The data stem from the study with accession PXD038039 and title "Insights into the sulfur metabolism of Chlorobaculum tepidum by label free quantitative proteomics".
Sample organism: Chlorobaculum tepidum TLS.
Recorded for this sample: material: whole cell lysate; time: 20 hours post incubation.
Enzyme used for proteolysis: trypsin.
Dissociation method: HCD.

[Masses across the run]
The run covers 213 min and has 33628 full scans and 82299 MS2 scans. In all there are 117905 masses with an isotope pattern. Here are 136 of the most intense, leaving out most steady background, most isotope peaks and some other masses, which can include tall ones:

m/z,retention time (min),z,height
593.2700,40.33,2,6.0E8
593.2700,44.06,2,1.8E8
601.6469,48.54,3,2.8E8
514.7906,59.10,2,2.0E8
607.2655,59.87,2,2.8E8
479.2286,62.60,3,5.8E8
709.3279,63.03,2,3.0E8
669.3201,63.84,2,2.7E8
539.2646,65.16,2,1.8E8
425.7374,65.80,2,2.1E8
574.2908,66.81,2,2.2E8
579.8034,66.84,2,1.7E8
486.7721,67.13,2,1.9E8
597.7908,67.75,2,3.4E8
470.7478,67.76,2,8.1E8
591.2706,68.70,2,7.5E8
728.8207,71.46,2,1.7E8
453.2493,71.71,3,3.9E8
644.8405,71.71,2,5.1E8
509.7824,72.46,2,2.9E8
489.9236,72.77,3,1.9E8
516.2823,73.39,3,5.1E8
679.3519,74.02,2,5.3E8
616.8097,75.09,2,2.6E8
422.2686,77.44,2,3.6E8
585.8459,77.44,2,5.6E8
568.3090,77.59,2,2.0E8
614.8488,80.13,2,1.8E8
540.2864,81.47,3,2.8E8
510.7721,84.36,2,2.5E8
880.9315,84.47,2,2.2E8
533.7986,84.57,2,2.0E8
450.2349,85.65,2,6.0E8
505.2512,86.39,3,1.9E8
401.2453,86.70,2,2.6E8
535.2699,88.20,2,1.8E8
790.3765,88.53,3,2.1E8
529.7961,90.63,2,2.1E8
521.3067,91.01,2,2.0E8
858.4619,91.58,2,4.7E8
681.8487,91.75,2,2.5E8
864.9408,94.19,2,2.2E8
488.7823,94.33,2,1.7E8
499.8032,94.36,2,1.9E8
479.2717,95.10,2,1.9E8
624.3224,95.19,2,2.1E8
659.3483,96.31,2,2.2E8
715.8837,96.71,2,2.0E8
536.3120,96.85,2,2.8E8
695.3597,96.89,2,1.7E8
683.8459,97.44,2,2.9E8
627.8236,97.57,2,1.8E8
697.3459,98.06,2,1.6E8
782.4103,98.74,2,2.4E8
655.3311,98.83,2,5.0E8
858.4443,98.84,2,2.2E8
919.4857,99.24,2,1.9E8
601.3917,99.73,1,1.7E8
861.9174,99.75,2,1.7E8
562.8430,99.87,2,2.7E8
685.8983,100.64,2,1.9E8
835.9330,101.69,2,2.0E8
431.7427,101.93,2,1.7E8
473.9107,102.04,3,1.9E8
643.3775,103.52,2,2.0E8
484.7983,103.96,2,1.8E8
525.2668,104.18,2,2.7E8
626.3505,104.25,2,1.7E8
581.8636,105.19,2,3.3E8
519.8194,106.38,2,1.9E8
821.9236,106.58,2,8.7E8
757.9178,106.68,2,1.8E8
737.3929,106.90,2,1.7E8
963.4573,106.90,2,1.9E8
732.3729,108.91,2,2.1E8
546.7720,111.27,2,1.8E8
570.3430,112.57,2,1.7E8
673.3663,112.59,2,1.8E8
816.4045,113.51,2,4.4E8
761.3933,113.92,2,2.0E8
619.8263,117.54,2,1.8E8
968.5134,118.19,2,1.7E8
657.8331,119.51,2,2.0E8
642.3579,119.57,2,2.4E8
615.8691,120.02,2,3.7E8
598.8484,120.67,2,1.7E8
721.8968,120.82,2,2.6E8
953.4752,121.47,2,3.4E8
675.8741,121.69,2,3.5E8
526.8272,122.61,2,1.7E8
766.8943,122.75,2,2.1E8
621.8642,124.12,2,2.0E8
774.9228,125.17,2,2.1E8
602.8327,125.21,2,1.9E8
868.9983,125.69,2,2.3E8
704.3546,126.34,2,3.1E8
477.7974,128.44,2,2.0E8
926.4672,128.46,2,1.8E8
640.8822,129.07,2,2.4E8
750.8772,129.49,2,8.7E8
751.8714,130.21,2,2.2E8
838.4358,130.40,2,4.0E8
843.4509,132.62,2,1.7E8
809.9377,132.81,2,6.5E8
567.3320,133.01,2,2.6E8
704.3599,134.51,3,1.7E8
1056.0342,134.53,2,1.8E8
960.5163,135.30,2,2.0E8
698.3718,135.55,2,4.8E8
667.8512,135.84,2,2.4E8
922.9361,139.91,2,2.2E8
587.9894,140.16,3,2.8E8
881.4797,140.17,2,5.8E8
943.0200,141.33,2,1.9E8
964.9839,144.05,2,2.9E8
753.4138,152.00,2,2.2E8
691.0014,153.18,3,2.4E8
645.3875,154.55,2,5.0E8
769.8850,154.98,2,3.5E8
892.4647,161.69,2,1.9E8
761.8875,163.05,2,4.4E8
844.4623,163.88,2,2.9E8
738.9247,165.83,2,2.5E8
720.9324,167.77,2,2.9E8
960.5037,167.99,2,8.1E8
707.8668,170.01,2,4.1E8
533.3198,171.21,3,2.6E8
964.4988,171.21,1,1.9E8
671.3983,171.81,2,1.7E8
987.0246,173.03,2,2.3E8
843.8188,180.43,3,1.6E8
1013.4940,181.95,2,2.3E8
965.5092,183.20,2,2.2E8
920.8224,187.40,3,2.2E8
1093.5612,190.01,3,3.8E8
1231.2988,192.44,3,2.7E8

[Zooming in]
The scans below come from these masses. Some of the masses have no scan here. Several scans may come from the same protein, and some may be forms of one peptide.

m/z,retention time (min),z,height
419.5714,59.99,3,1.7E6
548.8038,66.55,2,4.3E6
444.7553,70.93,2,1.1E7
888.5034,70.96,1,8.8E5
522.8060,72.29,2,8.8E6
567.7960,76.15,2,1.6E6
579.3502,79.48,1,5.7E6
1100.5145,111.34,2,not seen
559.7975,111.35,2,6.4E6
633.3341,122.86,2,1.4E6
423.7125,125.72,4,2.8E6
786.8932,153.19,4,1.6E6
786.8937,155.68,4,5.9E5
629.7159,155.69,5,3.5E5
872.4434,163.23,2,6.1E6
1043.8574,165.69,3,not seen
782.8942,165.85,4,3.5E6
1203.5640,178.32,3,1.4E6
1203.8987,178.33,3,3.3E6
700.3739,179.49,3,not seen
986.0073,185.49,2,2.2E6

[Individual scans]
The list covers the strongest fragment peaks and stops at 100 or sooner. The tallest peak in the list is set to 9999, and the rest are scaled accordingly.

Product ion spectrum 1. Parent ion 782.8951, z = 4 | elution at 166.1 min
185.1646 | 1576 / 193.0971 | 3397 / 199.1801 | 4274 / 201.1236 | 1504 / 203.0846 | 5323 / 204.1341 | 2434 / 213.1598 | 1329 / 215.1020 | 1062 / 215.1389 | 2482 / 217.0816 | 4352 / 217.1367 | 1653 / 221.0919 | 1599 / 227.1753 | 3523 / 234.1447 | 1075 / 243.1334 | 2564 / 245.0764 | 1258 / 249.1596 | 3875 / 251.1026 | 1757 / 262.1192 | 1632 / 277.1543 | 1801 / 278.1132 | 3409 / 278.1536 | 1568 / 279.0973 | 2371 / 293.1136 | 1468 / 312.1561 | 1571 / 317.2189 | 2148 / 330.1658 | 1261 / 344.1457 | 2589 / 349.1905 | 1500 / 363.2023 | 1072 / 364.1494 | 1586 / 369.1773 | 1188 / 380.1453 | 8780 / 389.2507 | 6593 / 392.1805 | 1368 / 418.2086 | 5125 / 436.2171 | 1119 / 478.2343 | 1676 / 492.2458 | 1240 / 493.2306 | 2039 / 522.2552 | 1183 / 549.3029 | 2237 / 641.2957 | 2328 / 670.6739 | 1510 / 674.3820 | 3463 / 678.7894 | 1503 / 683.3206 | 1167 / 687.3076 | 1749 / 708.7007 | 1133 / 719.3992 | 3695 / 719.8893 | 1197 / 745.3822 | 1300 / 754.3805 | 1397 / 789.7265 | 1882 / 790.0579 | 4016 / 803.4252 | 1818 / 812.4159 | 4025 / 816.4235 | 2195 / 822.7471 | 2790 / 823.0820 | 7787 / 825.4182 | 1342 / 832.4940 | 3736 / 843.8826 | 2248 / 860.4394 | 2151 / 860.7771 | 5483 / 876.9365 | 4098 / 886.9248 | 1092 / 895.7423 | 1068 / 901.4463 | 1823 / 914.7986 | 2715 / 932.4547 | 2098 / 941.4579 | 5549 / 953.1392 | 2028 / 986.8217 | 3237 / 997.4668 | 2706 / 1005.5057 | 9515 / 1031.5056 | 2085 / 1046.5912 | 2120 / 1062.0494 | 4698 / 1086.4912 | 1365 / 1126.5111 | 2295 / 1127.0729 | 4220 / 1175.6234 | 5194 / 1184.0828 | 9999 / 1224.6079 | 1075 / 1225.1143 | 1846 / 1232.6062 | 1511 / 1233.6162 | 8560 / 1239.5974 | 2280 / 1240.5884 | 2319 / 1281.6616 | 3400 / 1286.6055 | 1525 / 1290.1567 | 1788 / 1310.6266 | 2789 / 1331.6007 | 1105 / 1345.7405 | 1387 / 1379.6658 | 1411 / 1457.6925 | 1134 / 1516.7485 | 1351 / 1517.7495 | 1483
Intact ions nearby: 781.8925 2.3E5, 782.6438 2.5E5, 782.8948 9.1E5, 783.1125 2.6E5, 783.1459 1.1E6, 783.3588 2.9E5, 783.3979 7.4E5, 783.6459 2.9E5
Fragment ions:
m/z 389.2507: y3
m/z 674.3820: y6
m/z 803.4252: y7
m/z 1281.6616: y11
m/z 812.4159: y14++
m/z 876.9365: y15++
m/z 941.4579: y16++
m/z 1005.5057: y17++
m/z 670.6739: y17+++
m/z 1062.0494: y18++
m/z 1184.0828: y20++
m/z 789.7265: y20+++
m/z 1233.6162: y21++
m/z 822.7471: y21+++
m/z 1290.1567: y22++
m/z 860.4394: y22+++
m/z 914.7986: y23+++
m/z 953.1392: y24+++
m/z 986.8217: y25+++
m/z 932.4547: y16-H2O++
m/z 1224.6079: y21-H2O++
m/z 1225.1143: y21-NH3++
m/z 369.1773: b4-H2O
m/z 312.1561: int(LDT-H2O)
m/z 330.1658: int(LDT)
m/z 344.1457: int(VDE)
m/z 380.1453: int(TDY)
m/z 392.1805: int(DYI)
m/z 493.2306: int(TDYI)
m/z 790.0579: y20+++ 13C
m/z 823.0820: y21+++ 13C
m/z 860.7771: y22+++ 13C
What it could be:
1. AVTDYIVDEIKEEGERPMHIEGLDTLR: 0.99
Protein: Ribosomal silencing factor RsfS (rsfS, Q8KG28)
Further peaks fit a co-eluting peptide: AMLESIGYHEVGMDHFAIEGDALYEAMK (4+), giving b2 203.0846, y2 278.1536, y3 349.1905, y4 478.2343, y5 641.2957, y6 754.3805, y7 825.4182, y9 997.4668, y10 1126.5111, y11 1239.5974, y12 1310.6266, y13 1457.6925

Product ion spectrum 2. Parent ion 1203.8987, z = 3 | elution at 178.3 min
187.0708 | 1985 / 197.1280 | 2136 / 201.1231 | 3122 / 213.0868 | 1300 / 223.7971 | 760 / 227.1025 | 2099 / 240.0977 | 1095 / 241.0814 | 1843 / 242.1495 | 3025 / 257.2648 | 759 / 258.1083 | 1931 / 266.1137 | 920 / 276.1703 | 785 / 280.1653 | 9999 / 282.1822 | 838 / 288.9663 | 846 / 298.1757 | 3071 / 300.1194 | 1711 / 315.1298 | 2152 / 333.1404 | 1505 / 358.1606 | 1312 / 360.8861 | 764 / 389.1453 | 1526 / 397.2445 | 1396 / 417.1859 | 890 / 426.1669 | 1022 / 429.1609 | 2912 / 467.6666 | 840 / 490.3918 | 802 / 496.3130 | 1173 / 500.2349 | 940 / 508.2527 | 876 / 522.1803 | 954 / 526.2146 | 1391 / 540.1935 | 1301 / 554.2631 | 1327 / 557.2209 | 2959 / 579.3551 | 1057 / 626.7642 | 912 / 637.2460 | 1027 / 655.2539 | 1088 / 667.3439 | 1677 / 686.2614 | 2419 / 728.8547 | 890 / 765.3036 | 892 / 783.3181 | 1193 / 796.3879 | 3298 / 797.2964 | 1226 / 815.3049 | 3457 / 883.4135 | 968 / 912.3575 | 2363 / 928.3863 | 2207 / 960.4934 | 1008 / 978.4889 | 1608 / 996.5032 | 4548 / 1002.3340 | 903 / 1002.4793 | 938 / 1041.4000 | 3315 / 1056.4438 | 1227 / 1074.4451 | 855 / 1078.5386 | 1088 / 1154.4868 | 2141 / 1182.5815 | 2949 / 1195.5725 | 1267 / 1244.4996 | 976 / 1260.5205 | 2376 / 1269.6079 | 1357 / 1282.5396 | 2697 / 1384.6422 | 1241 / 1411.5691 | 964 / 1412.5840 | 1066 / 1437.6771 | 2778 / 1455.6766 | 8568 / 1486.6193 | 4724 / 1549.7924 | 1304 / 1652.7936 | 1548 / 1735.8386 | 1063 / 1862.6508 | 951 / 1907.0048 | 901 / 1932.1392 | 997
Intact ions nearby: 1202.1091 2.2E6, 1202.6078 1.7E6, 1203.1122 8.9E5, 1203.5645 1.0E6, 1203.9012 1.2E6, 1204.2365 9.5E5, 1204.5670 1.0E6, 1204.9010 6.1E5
Fragment ions:
m/z 333.1404: y3
m/z 1260.5205: y11
m/z 1486.6193: y13
m/z 276.1703: b2
m/z 554.2631: b4
m/z 667.3439: b5
m/z 796.3879: b6
m/z 883.4135: b7
m/z 996.5032: b8
m/z 1182.5815: b9
m/z 1269.6079: b10
m/z 1384.6422: b11
m/z 1455.6766: b12
m/z 187.0708: y2-H2O
m/z 315.1298: y3-H2O
m/z 978.4889: b8-H2O
m/z 1437.6771: b12-H2O
m/z 280.1653: int(PVT-H2O)
m/z 298.1757: int(PVT)
m/z 300.1194: int(PSD)
m/z 358.1606: int(DLE)
m/z 389.1453: int(WSD)
m/z 397.2445: int(PVTV)
m/z 426.1669: int(FYD)
m/z 429.1609: int(EPSD)
m/z 496.3130: int(PVTVV)
m/z 500.2349: int(QEEL)
m/z 526.2146: int(PEPSD)
m/z 557.2209: int(PSDEQ)
m/z 655.2539: int(PEPSDE)
m/z 686.2614: int(PSDEQE)
What it could be:
1. KFYDLESLWSDAPVTVVTAPEPSDEQEELQEG at M+1: 0.90
Protein: Ribosomal silencing factor RsfS (rsfS, Q8KG28)

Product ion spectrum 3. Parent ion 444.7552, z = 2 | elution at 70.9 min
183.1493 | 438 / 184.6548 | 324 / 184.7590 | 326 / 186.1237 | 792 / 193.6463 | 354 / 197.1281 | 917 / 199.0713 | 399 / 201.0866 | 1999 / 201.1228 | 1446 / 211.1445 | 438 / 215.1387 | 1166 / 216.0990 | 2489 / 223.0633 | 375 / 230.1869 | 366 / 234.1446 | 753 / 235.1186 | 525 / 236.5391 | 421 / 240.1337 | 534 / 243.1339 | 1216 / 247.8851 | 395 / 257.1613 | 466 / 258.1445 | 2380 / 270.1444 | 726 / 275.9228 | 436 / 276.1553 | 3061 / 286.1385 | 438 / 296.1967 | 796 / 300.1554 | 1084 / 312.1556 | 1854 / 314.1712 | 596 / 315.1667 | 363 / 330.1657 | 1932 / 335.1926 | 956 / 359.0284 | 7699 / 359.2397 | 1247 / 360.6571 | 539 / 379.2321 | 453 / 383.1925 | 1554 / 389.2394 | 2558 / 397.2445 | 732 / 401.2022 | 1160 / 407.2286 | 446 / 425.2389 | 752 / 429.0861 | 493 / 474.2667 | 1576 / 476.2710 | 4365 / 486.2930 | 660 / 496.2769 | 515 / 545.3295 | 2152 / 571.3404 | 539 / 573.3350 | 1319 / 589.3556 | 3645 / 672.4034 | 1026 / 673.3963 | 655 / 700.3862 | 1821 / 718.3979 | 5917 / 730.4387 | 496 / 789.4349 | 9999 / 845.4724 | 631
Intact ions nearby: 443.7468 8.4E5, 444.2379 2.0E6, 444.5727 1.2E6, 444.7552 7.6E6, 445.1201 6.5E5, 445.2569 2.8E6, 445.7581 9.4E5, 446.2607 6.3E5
Fragment ions:
m/z 276.1553: y2
m/z 389.2394: y3
m/z 476.2710: y4
m/z 589.3556: y5
m/z 718.3979: y6
m/z 789.4349: y7
m/z 300.1554: b3
m/z 258.1445: y2-H2O
m/z 571.3404: y5-H2O
m/z 700.3862: y6-H2O
m/z 201.0866: int(AE)
m/z 201.1228: int(LS)
m/z 215.1387: int(EL-CO)
m/z 243.1339: int(EL)
m/z 312.1556: int(ELS-H2O)
m/z 314.1712: int(AEL)
m/z 330.1657: int(ELS)
m/z 401.2022: int(AELS)
What it could be:
1. VAELSLEK: 0.99
Protein: Ribosomal silencing factor RsfS (rsfS, Q8KG28)

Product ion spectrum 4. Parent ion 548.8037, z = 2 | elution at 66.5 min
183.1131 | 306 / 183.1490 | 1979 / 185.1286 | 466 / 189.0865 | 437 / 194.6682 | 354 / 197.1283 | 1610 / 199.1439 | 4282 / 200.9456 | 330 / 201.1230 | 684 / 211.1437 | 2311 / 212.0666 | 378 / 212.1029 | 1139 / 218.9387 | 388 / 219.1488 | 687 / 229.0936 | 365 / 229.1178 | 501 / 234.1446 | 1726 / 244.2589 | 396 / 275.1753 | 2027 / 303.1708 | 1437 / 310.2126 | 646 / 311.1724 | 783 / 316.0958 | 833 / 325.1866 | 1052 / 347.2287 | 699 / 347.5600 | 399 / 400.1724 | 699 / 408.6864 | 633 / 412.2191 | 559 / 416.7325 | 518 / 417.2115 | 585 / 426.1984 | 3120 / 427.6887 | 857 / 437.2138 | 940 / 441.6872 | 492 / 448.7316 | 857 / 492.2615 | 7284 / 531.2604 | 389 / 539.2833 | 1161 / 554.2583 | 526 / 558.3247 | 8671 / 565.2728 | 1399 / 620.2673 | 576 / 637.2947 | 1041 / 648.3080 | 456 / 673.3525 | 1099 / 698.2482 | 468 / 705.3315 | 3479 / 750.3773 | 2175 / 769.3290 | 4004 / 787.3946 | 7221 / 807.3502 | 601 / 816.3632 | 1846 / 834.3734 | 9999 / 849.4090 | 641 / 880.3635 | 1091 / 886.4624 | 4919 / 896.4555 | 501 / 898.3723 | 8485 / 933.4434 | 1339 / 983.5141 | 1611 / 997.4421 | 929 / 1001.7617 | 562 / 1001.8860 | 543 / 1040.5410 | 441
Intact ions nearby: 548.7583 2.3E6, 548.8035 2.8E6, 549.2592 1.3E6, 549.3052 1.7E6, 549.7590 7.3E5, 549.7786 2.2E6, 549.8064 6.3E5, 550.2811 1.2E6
Fragment ions:
m/z 234.1446: y2
m/z 347.2287: y3
m/z 558.3247: y5
m/z 673.3525: y6
m/z 787.3946: y7
m/z 886.4624: y8
m/z 983.5141: y9
m/z 492.2615: y9++
m/z 211.1437: b2
m/z 310.2126: b3
m/z 539.2833: b5
m/z 750.3773: b7
m/z 183.1490: a2
m/z 311.1724: int(PVN)
m/z 325.1866: int(PNI)
m/z 412.2191: int(PNIS)
m/z 426.1984: int(PVND)
m/z 637.2947: int(PVNDPN)
What it could be:
1. LPVNDPNISK: 0.99
Protein: Uncharacterized protein (CT2069, Q8KAT6)
Further peaks fit a co-eluting peptide: VVEGM(+15.99)QFDR (2+), giving b2 199.1439, y3 437.2138, y4 565.2728, y6 769.3290, y7 898.3723, y8 997.4421

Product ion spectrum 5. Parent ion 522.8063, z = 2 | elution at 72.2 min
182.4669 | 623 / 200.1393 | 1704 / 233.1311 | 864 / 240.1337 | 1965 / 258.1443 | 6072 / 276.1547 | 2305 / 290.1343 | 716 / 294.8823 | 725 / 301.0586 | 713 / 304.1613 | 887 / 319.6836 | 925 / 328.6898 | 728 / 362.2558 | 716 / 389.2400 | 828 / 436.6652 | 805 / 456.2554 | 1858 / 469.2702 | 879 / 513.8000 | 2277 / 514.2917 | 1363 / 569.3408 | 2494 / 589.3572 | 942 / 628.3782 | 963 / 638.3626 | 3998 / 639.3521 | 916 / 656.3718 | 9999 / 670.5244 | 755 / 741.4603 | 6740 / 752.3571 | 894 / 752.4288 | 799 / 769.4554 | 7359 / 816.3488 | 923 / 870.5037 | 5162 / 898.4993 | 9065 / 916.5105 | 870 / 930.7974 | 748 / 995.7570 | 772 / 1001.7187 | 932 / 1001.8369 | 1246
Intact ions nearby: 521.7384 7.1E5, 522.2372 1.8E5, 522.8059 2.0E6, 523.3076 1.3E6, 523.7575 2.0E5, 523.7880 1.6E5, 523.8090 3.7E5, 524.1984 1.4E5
Compared with scan 3, this peptide measures about 156.10 Da heavier. Shared peaks include scan 3's y2, y3 and y5. Shifted by that mass: scan 3's b3 to 456.2554 (b4 here).
Fragment ions:
m/z 276.1547: y2
m/z 389.2400: y3
m/z 589.3572: y5
m/z 456.2554: b4
m/z 569.3408: b5
m/z 656.3718: b6
m/z 328.6898: b6++
m/z 769.4554: b7
m/z 898.4993: b8
m/z 258.1443: y2-H2O
m/z 638.3626: b6-H2O
m/z 639.3521: b6-NH3
m/z 319.6836: b6-H2O++
m/z 752.4288: b7-NH3
m/z 628.3782: a6
m/z 741.4603: a7
m/z 870.5037: a8
m/z 513.8000: prec-H2O++
m/z 514.2917: prec-NH3++
What it could be:
1. RVAELSLEK: 0.99
Protein: Ribosomal silencing factor RsfS (rsfS, Q8KG28)

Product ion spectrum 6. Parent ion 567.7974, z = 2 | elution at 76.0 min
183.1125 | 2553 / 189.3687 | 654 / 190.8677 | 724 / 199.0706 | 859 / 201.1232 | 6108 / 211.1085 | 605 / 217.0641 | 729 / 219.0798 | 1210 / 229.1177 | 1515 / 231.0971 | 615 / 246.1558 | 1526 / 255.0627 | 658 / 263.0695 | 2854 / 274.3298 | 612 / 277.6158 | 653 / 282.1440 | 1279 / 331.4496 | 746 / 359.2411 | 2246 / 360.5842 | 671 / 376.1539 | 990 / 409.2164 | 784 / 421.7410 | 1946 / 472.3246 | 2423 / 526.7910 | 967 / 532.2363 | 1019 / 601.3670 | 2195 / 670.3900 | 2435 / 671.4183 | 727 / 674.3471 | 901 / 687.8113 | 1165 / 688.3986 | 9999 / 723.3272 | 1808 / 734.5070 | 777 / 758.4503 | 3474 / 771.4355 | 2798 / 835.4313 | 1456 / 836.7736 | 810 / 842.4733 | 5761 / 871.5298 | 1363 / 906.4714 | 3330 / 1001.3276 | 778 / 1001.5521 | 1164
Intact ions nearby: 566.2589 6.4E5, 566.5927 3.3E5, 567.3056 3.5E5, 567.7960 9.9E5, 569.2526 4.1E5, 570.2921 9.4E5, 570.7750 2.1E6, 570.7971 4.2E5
Fragment ions:
m/z 246.1558: y2
m/z 359.2411: y3
m/z 472.3246: y4
m/z 601.3670: y5
m/z 688.3986: y6
m/z 835.4313: y7
m/z 906.4714: y8
m/z 229.1177: b2
m/z 670.3900: y6-H2O
m/z 771.4355: y7-CH4SO
m/z 409.2164: y7-H2O++
m/z 842.4733: y8-CH4SO
m/z 211.1085: b2-H2O
m/z 282.1440: b3-H2O
m/z 201.1232: a2
m/z 219.0798: int(AM(+15.99))
What it could be:
1. EVAM(+15.99)SELLAR: 0.99
Protein: Ribosomal silencing factor RsfS (rsfS, Q8KG28)
Further peaks fit a co-eluting peptide: M(+15.99)DLSSLRPAK (2+), giving b2 263.0695, b3 376.1539, y6 671.4183, y7 758.4503, y8 871.5298

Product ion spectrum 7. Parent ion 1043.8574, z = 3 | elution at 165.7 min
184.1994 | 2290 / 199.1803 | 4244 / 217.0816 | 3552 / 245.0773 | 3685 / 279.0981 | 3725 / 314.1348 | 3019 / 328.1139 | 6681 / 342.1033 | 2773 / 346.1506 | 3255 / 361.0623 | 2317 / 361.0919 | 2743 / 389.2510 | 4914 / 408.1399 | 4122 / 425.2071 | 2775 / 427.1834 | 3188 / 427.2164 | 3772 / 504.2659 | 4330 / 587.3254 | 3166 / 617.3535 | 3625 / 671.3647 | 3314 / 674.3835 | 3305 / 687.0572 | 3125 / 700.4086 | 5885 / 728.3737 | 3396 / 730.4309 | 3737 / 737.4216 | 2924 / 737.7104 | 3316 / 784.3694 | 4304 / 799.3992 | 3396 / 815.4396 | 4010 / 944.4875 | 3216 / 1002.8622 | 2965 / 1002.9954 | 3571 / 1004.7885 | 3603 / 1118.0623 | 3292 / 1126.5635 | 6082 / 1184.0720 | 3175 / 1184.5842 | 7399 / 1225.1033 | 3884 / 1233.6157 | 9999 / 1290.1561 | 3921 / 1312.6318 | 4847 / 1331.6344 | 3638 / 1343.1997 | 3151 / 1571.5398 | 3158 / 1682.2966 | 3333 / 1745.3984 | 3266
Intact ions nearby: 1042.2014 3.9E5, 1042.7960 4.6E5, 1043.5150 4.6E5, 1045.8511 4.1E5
Fragment ions:
m/z 389.2510: y3
m/z 617.3535: y5
m/z 674.3835: y6
m/z 1126.5635: y19++
m/z 1184.0720: y20++
m/z 1233.6157: y21++
m/z 1290.1561: y22++
m/z 1118.0623: y19-NH3++
m/z 1225.1033: y21-NH3++
What it could be:
1. AVTDYIVDEIKEEGERPMHIEGLDTLR at M+1: 0.90
Protein: Ribosomal silencing factor RsfS (rsfS, Q8KG28)

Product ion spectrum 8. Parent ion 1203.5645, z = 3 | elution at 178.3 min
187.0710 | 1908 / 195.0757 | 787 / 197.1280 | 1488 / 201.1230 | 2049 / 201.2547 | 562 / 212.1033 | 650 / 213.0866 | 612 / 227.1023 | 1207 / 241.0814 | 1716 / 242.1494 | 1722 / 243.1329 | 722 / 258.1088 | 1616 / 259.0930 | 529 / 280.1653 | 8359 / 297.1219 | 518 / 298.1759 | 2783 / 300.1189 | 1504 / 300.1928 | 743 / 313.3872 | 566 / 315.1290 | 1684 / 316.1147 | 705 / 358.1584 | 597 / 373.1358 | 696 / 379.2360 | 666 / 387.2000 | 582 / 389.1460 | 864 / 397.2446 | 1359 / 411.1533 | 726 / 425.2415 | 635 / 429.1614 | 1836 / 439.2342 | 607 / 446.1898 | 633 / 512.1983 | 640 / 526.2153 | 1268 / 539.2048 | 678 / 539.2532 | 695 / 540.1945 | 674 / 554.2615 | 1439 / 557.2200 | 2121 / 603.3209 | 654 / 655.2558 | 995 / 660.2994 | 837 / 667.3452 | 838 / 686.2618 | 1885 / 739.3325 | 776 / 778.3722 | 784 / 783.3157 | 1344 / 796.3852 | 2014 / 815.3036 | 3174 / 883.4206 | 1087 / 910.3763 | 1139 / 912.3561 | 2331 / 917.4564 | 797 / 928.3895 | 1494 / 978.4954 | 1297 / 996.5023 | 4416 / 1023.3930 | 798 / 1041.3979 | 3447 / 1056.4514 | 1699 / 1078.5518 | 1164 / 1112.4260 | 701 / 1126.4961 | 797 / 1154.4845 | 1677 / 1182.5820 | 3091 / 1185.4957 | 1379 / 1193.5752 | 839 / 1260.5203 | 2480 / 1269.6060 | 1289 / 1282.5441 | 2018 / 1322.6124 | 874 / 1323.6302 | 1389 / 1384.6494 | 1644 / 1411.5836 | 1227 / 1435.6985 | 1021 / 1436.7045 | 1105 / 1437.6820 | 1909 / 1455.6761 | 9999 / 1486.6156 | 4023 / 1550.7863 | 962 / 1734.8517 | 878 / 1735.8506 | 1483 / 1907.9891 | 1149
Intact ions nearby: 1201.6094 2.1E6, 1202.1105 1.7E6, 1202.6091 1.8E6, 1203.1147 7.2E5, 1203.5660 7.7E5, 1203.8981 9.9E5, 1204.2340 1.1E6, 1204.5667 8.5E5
Fragment ions:
m/z 1260.5203: y11
m/z 1486.6156: y13
m/z 439.2342: b3
m/z 554.2615: b4
m/z 667.3452: b5
m/z 796.3852: b6
m/z 883.4206: b7
m/z 996.5023: b8
m/z 1182.5820: b9
m/z 1269.6060: b10
m/z 1384.6494: b11
m/z 1455.6761: b12
m/z 187.0710: y2-H2O
m/z 315.1290: y3-H2O
m/z 316.1147: y3-NH3
m/z 778.3722: b6-H2O
m/z 978.4954: b8-H2O
m/z 1734.8517: b15-H2O
m/z 917.4564: b16-H2O++
m/z 280.1653: int(PVT-H2O)
m/z 298.1759: int(PVT)
m/z 300.1189: int(PSD)
m/z 300.1928: int(VTV)
m/z 358.1584: int(DLE)
m/z 373.1358: int(DEQ)
m/z 387.2000: int(SLW)
m/z 389.1460: int(WSD)
m/z 397.2446: int(PVTV)
m/z 429.1614: int(EPSD)
m/z 526.2153: int(PEPSD)
m/z 539.2532: int(FYDL)
m/z 557.2200: int(PSDEQ)
m/z 655.2558: int(PEPSDE)
m/z 686.2618: int(PSDEQE)
m/z 1735.8506: b15-H2O 13C
What it could be:
1. KFYDLESLWSDAPVTVVTAPEPSDEQEELQEG: 0.90
Protein: Ribosomal silencing factor RsfS (rsfS, Q8KG28)

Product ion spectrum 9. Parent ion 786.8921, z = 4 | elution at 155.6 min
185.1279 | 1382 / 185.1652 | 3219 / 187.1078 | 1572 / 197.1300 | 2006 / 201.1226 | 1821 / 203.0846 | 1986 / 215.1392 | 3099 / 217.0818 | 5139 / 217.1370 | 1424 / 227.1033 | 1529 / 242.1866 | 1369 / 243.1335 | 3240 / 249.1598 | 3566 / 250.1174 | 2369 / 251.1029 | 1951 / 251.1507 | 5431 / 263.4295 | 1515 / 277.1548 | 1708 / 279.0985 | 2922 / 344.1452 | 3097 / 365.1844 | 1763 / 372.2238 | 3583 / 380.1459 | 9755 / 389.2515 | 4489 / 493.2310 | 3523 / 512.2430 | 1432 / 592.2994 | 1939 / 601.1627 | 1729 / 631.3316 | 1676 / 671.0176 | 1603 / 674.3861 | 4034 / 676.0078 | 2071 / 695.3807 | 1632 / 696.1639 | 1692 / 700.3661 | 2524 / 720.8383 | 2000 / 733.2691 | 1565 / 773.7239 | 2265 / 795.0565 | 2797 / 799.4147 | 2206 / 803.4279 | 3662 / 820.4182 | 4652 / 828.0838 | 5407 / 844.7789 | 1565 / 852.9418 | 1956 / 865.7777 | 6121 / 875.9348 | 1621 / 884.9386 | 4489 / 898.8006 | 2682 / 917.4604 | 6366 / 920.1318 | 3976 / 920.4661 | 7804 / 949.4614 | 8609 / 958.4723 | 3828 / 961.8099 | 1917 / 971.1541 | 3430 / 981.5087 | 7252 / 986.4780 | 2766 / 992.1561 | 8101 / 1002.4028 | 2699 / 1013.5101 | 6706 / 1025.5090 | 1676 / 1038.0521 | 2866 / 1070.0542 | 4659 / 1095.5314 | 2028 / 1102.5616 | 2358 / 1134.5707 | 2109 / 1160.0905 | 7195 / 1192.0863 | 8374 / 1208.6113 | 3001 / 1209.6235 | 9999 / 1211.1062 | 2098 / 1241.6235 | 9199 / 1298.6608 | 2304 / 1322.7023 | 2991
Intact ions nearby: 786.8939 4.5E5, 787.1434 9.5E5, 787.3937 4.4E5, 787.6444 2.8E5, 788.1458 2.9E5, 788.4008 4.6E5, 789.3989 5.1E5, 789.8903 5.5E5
Against scan 1, the neutral mass is about 15.99 Da heavier. Shared peaks include that scan's y3, y6 and y7. Shifted by that mass, divided by the ion's charge: that scan's y14++ to 820.4182, y15++ to 884.9386, y16++ to 949.4614, y17++ to 1013.5101, y17+++ to 676.0078.
Fragment ions:
m/z 389.2515: y3
m/z 674.3861: y6
m/z 803.4279: y7
m/z 820.4182: y14++
m/z 884.9386: y15++
m/z 949.4614: y16++
m/z 1013.5101: y17++
m/z 676.0078: y17+++
m/z 1070.0542: y18++
m/z 1134.5707: y19++
m/z 1192.0863: y20++
m/z 795.0565: y20+++
m/z 1241.6235: y21++
m/z 828.0838: y21+++
m/z 865.7777: y22+++
m/z 920.1318: y23+++
m/z 958.4723: y24+++
m/z 992.1561: y25+++
m/z 372.2238: y3-NH3
m/z 592.2994: y10-NH3++
m/z 852.9418: y15-CH4SO++
m/z 875.9348: y15-H2O++
m/z 917.4604: y16-CH4SO++
m/z 981.5087: y17-CH4SO++
m/z 1038.0521: y18-CH4SO++
m/z 1160.0905: y20-CH4SO++
m/z 1209.6235: y21-CH4SO++
m/z 344.1452: int(VDE)
m/z 380.1459: int(TDY)
m/z 493.2310: int(TDYI)
m/z 920.4661: y23+++ 13C
What it could be:
1. AVTDYIVDEIKEEGERPM(+15.99)HIEGLDTLR: 0.99
Protein: Ribosomal silencing factor RsfS (rsfS, Q8KG28)

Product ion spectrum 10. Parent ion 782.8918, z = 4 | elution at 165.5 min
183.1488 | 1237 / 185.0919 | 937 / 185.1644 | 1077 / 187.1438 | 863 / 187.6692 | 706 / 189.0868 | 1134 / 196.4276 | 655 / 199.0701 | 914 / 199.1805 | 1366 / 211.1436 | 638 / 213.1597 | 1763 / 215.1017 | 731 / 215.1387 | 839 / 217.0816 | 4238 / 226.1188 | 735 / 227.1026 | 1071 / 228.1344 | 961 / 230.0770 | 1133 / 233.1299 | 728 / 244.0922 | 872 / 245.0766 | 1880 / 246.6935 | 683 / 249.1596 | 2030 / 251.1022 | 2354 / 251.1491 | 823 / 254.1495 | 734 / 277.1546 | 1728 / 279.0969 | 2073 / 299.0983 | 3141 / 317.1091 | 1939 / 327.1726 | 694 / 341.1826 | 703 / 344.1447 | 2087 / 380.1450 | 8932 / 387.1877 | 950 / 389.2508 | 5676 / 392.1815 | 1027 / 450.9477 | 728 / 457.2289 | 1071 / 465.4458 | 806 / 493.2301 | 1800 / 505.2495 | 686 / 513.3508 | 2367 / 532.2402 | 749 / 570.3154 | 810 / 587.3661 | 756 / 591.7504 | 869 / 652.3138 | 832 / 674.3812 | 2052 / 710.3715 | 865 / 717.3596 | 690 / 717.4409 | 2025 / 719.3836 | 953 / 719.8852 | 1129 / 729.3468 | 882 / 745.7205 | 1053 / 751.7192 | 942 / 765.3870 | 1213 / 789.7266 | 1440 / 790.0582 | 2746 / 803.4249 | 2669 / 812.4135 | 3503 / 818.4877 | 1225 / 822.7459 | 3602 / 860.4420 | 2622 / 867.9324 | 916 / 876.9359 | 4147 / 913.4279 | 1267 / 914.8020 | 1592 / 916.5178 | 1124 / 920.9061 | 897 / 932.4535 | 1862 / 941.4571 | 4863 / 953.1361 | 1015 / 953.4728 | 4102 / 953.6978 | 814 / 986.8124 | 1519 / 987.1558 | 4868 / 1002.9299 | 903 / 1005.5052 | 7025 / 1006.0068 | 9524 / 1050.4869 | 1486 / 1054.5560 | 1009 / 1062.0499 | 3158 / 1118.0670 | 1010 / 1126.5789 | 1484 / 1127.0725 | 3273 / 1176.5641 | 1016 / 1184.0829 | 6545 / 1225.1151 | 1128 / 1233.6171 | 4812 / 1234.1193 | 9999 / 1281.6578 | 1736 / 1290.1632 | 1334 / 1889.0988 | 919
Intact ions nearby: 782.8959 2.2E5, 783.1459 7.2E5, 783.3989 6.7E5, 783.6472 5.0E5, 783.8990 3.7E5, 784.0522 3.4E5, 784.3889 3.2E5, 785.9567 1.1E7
The same precursor as scan 1. The peaks in common include that scan's y20+++, y21++, y21+++, y22++, y22+++, y23+++, y24+++ and y25+++.
Fragment ions:
m/z 389.2508: y3
m/z 674.3812: y6
m/z 803.4249: y7
m/z 916.5178: y8
m/z 1281.6578: y11
m/z 719.3836: y12++
m/z 812.4135: y14++
m/z 876.9359: y15++
m/z 941.4571: y16++
m/z 1005.5052: y17++
m/z 1062.0499: y18++
m/z 1126.5789: y19++
m/z 1184.0829: y20++
m/z 789.7266: y20+++
m/z 1233.6171: y21++
m/z 822.7459: y21+++
m/z 1290.1632: y22++
m/z 860.4420: y22+++
m/z 914.8020: y23+++
m/z 953.1361: y24+++
m/z 986.8124: y25+++
m/z 387.1877: b4
m/z 710.3715: y12-H2O++
m/z 867.9324: y15-H2O++
m/z 932.4535: y16-H2O++
m/z 1118.0670: y19-NH3++
m/z 1225.1151: y21-NH3++
m/z 254.1495: b3-H2O
m/z 532.2402: b5-H2O
m/z 344.1447: int(VDE)
m/z 380.1450: int(TDY)
m/z 392.1815: int(DYI)
m/z 457.2289: int(IVDE)
m/z 493.2301: int(TDYI)
m/z 719.8852: y12++ 13C
m/z 790.0582: y20+++ 13C
m/z 987.1558: y25+++ 13C
m/z 1006.0068: y17++ 13C
m/z 1127.0725: y19++ 13C
m/z 1234.1193: y21++ 13C
What it could be:
1. AVTDYIVDEIKEEGERPMHIEGLDTLR: 0.99
Protein: Ribosomal silencing factor RsfS (rsfS, Q8KG28)

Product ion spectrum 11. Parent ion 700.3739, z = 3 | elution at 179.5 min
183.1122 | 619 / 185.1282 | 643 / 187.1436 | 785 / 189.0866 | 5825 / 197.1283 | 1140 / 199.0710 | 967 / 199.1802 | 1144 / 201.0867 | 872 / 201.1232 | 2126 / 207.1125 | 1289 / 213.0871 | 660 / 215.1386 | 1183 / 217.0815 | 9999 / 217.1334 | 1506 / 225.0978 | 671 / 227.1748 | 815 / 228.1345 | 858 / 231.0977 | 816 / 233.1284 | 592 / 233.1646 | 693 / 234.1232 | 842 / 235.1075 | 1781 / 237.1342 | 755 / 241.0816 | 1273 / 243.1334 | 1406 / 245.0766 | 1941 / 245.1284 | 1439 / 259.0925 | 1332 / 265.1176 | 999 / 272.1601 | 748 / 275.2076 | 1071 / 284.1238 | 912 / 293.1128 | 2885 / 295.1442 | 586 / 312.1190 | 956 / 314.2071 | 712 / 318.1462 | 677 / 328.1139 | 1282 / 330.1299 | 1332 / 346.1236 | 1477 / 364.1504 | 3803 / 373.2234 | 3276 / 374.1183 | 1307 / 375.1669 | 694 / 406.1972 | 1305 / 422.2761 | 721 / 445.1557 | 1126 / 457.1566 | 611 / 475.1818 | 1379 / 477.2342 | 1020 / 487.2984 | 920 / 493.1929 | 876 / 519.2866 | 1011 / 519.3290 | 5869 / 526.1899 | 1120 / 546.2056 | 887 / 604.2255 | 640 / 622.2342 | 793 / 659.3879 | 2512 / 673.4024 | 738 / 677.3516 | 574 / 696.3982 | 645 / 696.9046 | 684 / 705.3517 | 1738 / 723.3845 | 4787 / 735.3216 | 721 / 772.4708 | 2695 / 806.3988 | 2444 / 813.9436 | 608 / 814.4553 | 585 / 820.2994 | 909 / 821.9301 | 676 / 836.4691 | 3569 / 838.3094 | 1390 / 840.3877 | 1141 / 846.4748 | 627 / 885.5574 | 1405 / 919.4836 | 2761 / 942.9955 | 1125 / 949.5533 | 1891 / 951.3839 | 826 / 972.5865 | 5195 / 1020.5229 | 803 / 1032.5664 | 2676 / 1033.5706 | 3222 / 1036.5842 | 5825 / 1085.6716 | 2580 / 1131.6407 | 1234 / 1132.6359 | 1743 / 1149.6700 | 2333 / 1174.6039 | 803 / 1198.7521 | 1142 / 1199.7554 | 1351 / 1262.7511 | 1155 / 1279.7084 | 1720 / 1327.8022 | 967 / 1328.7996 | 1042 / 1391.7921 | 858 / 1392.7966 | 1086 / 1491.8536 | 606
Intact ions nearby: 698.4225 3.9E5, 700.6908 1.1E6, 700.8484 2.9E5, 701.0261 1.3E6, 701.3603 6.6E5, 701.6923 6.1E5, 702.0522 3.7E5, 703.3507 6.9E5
Fragment ions:
m/z 519.2866: y4
m/z 705.3517: y6
m/z 806.3988: y7
m/z 919.4836: y8
m/z 1032.5664: y9
m/z 1131.6407: y10
m/z 272.1601: b3
m/z 1033.5706: y9 13C
What it could be:
1. GLTSVTDFFVIITADSERK: 0.90
Protein: Ribosomal silencing factor RsfS (rsfS, Q8KG28)
Further peaks fit a co-eluting peptide: TDEEAYELLSLLGM(+15.99)PFKK (3+), giving b2 217.0815, y2 275.2076, b3 346.1236, y3 422.2761, y4 519.3290, b5 546.2056, y6 723.3845, y7 836.4691, b7 838.3094, y8 949.5533, y9 1036.5842, y10 1149.6700, y11 1262.7511, y12 1391.7921

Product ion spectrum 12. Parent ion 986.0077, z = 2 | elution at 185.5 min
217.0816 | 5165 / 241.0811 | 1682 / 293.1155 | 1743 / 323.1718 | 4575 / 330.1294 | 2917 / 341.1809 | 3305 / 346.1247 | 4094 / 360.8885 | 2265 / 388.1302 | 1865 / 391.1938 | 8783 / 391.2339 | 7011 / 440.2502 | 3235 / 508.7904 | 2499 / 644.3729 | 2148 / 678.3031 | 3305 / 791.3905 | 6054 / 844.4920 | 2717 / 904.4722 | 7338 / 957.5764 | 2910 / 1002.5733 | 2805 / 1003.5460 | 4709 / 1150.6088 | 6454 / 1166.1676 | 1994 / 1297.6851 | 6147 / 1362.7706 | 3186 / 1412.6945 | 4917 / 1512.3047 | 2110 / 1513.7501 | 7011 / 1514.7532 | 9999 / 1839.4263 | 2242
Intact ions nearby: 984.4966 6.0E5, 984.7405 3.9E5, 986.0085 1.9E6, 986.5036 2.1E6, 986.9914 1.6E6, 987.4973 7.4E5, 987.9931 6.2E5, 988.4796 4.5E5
Against scan 11, this peptide measures about 128.10 Da lighter. Shifted by that mass: scan 11's y4 to 391.1938 (y3 here), y7 to 678.3031 (y6 here), y8 to 791.3905 (y7 here), y9 to 904.4722 (y8 here), y10 to 1003.5460 (y9 here).
Fragment ions:
m/z 391.1938: y3
m/z 678.3031: y6
m/z 791.3905: y7
m/z 904.4722: y8
m/z 1003.5460: y9
m/z 1150.6088: y10
m/z 1297.6851: y11
m/z 1412.6945: y12
m/z 1513.7501: y13
m/z 341.1809: b4-H2O
m/z 440.2502: b5-H2O
m/z 217.0816: int(TD)
m/z 1514.7532: y13 13C
What it could be:
1. GLTSVTDFFVIITADSER: 0.99
Protein: Ribosomal silencing factor RsfS (rsfS, Q8KG28)

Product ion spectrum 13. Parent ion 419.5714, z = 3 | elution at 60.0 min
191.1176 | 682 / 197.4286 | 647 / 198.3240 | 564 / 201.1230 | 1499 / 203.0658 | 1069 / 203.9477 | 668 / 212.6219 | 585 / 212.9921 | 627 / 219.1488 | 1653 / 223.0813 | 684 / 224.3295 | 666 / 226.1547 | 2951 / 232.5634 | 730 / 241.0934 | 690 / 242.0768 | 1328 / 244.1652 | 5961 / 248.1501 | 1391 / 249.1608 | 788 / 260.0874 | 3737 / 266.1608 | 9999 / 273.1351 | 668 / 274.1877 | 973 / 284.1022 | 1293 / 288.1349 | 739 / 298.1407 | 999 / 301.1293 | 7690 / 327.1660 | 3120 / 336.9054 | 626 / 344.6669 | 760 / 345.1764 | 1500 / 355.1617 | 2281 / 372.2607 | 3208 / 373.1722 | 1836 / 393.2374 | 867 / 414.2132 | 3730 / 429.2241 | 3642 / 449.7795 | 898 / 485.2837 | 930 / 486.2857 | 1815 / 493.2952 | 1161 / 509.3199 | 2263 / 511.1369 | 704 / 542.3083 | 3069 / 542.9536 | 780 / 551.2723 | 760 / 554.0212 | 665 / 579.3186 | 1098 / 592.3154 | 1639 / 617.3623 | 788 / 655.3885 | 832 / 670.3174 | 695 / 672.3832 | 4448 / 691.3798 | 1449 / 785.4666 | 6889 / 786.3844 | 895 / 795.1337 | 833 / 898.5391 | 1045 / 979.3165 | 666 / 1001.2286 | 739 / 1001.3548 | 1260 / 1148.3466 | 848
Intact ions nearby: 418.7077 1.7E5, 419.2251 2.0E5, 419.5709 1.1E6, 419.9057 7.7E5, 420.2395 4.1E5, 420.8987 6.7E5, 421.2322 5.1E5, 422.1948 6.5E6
Fragment ions:
m/z 244.1652: y2
m/z 372.2607: y3
m/z 509.3199: y4
m/z 672.3832: y5
m/z 785.4666: y6
m/z 393.2374: y6++
m/z 449.7795: y7++
m/z 493.2952: y8++
m/z 579.3186: y10++
m/z 226.1547: y2-H2O
m/z 242.0768: int(GDS-H2O)
m/z 260.0874: int(GDS)
m/z 373.1722: int(GDSI)
m/z 414.2132: int(IYH)
m/z 429.2241: int(YHK)
m/z 542.3083: int(IYHK)
What it could be:
1. VGDSIIYHKPK: 0.99
Protein: Uncharacterized protein (CT2069, Q8KAT6)

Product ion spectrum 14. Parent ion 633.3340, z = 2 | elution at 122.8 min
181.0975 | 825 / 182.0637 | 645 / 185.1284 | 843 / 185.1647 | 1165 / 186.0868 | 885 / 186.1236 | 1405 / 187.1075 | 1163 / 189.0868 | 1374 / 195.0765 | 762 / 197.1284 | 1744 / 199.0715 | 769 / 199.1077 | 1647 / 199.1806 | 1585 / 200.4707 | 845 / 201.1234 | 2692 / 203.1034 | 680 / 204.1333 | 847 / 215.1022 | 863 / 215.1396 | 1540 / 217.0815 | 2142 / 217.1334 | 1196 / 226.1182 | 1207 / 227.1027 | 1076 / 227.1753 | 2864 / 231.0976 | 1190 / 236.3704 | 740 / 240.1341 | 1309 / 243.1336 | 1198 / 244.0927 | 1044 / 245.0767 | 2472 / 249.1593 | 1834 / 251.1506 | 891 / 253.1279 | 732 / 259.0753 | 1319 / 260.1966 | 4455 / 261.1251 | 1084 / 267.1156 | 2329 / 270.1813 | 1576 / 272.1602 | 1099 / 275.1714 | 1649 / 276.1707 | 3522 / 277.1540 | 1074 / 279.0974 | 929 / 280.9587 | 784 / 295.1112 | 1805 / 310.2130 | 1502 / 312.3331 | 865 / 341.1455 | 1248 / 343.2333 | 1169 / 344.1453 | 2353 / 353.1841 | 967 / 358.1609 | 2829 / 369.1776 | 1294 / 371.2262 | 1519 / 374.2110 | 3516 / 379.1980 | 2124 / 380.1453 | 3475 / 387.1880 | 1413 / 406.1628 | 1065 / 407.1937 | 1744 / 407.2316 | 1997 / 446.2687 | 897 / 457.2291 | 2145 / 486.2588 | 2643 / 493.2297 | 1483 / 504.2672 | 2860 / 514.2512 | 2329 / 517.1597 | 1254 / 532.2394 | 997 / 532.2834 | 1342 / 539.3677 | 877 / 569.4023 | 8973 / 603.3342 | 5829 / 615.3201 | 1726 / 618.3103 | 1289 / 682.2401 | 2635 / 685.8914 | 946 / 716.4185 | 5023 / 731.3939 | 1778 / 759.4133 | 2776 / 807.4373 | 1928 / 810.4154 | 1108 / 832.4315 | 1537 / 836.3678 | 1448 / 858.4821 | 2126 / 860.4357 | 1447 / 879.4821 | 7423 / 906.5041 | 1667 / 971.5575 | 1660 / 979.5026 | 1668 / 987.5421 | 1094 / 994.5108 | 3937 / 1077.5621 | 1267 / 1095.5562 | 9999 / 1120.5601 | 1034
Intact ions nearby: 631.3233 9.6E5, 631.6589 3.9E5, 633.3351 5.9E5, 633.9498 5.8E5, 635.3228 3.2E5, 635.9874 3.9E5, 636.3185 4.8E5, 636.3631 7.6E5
Fragment ions:
m/z 260.1966: y2
m/z 504.2672: y4
m/z 603.3342: y5
m/z 716.4185: y6
m/z 879.4821: y7
m/z 994.5108: y8
m/z 1095.5562: y9
m/z 272.1602: b3
m/z 387.1880: b4
m/z 371.2262: y3-H2O
m/z 486.2588: y4-H2O
m/z 369.1776: b4-H2O
m/z 532.2394: b5-H2O
m/z 344.1453: int(VDE)
m/z 358.1609: int(DEI)
m/z 380.1453: int(TDY)
m/z 457.2291: int(IVDE)
m/z 493.2297: int(TDYI)
What it could be:
1. AVTDYIVDEIK: 0.99
Protein: Ribosomal silencing factor RsfS (rsfS, Q8KG28)

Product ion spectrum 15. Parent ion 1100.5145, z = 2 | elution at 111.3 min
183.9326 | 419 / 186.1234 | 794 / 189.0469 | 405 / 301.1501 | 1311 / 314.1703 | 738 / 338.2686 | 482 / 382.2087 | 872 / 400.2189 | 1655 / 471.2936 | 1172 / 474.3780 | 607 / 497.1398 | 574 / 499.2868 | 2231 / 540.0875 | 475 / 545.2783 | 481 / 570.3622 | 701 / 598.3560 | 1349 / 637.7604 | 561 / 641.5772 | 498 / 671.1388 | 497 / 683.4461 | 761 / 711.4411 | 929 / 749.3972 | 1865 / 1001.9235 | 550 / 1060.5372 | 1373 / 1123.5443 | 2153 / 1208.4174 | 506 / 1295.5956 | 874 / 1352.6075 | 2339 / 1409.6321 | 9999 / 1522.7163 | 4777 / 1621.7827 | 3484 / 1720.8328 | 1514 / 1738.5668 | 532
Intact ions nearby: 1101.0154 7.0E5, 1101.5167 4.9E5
Fragment ions:
m/z 1409.6321: y12
m/z 1522.7163: y13
m/z 1720.8328: y15
What it could be:
1. MQGYTPLN(+0.98)QREGGVMSQFR: 0.10
2. MQGYTPLNQ(+0.98)REGGVMSQFR: 0.10
3. MQGYTPLNQREGGVMSQ(+0.98)FR: 0.05
4. none of these: 0.75
Protein: Uncharacterized protein (CT2069, Q8KAT6), if the peptide is right

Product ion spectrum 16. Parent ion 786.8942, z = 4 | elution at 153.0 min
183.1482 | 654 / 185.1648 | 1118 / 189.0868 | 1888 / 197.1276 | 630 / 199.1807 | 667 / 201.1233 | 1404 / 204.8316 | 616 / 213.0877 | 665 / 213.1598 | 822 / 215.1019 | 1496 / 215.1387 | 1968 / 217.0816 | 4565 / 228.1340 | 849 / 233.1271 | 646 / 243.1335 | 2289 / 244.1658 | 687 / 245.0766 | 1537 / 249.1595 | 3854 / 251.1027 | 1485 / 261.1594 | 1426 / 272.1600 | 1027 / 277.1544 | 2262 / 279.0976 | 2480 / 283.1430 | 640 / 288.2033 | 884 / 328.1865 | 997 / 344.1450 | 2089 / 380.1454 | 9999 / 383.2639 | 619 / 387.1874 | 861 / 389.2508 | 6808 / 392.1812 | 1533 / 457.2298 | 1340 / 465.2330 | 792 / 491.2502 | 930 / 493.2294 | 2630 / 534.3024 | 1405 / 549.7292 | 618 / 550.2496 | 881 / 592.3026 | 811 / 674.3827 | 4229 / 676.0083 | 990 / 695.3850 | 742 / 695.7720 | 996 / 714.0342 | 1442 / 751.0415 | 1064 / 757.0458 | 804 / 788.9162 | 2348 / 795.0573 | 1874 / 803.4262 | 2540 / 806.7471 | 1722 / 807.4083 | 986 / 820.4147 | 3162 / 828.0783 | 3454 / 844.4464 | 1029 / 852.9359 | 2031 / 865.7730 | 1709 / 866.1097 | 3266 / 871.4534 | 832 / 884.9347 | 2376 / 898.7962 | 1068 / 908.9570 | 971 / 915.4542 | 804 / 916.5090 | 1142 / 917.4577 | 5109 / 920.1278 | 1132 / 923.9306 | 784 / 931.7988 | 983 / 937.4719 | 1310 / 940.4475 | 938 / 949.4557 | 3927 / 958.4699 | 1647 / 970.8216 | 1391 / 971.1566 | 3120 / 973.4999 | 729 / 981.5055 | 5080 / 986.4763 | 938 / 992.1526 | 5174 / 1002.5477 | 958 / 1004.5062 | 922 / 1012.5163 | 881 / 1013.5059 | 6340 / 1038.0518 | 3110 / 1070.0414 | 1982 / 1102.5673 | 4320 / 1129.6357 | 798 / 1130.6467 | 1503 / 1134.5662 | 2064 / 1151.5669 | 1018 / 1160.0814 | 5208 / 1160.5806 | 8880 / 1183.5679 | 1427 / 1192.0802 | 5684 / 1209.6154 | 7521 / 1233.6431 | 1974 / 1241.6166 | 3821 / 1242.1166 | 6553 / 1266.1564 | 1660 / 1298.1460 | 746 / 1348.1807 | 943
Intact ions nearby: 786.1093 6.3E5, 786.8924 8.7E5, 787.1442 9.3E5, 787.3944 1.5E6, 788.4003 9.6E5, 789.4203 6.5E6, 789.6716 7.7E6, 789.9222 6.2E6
Same precursor as scan 9, but 3 min earlier. The peaks in common include scan 9's y20++, y20+++, y21++, y21+++, y22+++, y23+++, y24+++ and y25+++.
Fragment ions:
m/z 288.2033: y2
m/z 389.2508: y3
m/z 674.3827: y6
m/z 803.4262: y7
m/z 916.5090: y8
m/z 820.4147: y14++
m/z 884.9347: y15++
m/z 949.4557: y16++
m/z 1013.5059: y17++
m/z 676.0083: y17+++
m/z 1070.0414: y18++
m/z 1134.5662: y19++
m/z 1192.0802: y20++
m/z 795.0573: y20+++
m/z 1241.6166: y21++
m/z 828.0783: y21+++
m/z 1298.1460: y22++
m/z 865.7730: y22+++
m/z 920.1278: y23+++
m/z 958.4699: y24+++
m/z 992.1526: y25+++
m/z 272.1600: b3
m/z 387.1874: b4
m/z 550.2496: b5
m/z 1183.5679: y10-NH3
m/z 852.9359: y15-CH4SO++
m/z 917.4577: y16-CH4SO++
m/z 940.4475: y16-H2O++
m/z 981.5055: y17-CH4SO++
m/z 1004.5062: y17-H2O++
m/z 1038.0518: y18-CH4SO++
m/z 1102.5673: y19-CH4SO++
m/z 1160.0814: y20-CH4SO++
m/z 1209.6154: y21-CH4SO++
m/z 1266.1564: y22-CH4SO++
m/z 915.4542: b16-H2O++
m/z 244.1658: a3
m/z 328.1865: int(IVD)
m/z 344.1450: int(VDE)
m/z 380.1454: int(TDY)
m/z 392.1812: int(DYI)
m/z 457.2298: int(IVDE)
m/z 491.2502: int(DYIV)
m/z 493.2294: int(TDYI)
m/z 866.1097: y22+++ 13C
m/z 1160.5806: y20-CH4SO++ 13C
m/z 1242.1166: y21++ 13C
What it could be:
1. AVTDYIVDEIKEEGERPM(+15.99)HIEGLDTLR: 0.99
Protein: Ribosomal silencing factor RsfS (rsfS, Q8KG28)

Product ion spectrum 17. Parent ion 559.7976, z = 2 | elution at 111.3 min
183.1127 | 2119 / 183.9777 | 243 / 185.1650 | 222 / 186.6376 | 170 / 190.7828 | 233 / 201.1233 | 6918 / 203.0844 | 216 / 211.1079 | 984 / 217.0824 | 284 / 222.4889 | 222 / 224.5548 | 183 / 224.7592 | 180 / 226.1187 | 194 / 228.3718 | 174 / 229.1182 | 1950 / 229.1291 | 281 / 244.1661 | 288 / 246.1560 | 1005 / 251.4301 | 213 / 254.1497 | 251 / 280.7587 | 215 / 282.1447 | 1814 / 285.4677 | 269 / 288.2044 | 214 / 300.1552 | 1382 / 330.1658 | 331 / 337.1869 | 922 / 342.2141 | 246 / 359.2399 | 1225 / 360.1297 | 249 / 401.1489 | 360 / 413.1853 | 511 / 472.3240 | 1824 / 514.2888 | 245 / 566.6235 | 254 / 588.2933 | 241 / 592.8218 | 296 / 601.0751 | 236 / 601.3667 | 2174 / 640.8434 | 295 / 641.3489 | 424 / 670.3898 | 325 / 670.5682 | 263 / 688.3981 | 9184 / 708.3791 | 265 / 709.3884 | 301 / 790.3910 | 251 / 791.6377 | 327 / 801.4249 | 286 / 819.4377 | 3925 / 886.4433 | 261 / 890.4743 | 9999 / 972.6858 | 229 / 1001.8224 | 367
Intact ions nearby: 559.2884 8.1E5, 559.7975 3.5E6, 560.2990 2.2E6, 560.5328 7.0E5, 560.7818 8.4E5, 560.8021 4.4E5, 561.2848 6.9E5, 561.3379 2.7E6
Against scan 6, this peptide measures about 16.00 Da lighter. Shared peaks include scan 6's b2, y2, y3, y4, y5 and y6. Shifted by that mass: that scan's y7 to 819.4377, y8 to 890.4743.
Fragment ions:
m/z 246.1560: y2
m/z 359.2399: y3
m/z 472.3240: y4
m/z 601.3667: y5
m/z 688.3981: y6
m/z 819.4377: y7
m/z 890.4743: y8
m/z 229.1182: b2
m/z 300.1552: b3
m/z 229.1291: y2-NH3
m/z 342.2141: y3-NH3
m/z 670.3898: y6-H2O
m/z 801.4249: y7-H2O
m/z 211.1079: b2-H2O
m/z 282.1447: b3-H2O
m/z 413.1853: b4-H2O
m/z 201.1233: a2
m/z 203.0844: int(AM)
m/z 217.0824: int(SE)
m/z 330.1658: int(SEL)
What it could be:
1. EVAMSELLAR: 0.99
Protein: Ribosomal silencing factor RsfS (rsfS, Q8KG28)

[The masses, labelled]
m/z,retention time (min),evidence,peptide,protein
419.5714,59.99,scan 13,VGDSIIYHKPK,Uncharacterized protein (Q8KAT6)
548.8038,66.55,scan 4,LPVNDPNISK,Uncharacterized protein (Q8KAT6)
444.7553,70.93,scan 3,VAELSLEK,rsfS
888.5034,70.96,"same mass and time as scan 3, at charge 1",VAELSLEK,rsfS
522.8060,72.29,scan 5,RVAELSLEK,rsfS
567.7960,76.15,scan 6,EVAM(+15.99)SELLAR,rsfS
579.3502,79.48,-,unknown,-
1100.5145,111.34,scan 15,MQGYTPLN(+0.98)QREGGVMSQFR (only a guess),"Uncharacterized protein (Q8KAT6), if the peptide is right"
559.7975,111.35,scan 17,EVAMSELLAR,rsfS
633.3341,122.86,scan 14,AVTDYIVDEIK,rsfS
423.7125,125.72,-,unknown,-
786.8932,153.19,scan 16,AVTDYIVDEIKEEGERPM(+15.99)HIEGLDTLR,rsfS
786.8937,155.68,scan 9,AVTDYIVDEIKEEGERPM(+15.99)HIEGLDTLR,rsfS
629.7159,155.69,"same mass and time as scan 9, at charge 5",AVTDYIVDEIKEEGERPM(+15.99)HIEGLDTLR,rsfS
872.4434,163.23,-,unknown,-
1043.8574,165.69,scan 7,AVTDYIVDEIKEEGERPMHIEGLDTLR at M+1,rsfS
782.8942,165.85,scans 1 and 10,AVTDYIVDEIKEEGERPMHIEGLDTLR,rsfS
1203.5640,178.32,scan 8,KFYDLESLWSDAPVTVVTAPEPSDEQEELQEG,rsfS
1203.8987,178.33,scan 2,KFYDLESLWSDAPVTVVTAPEPSDEQEELQEG at M+1,rsfS
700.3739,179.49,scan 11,GLTSVTDFFVIITADSERK,rsfS
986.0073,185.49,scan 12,GLTSVTDFFVIITADSER,rsfS

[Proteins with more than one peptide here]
- Scans 1, 2, 3, 5, 6, 7, 8, 9, 10, 11, 12, 14, 16 and 17: 8 peptides of Ribosomal silencing factor RsfS (rsfS, Q8KG28). These scans cover residues 35-53, 65-83, 86-112 and 132-163 of its 163 residues.
- Scans 4 and 13: 2 peptides of Uncharacterized protein (CT2069, Q8KAT6). These scans cover residues 20-30 and 82-91 of its 106 residues. Scan 15 may belong here too.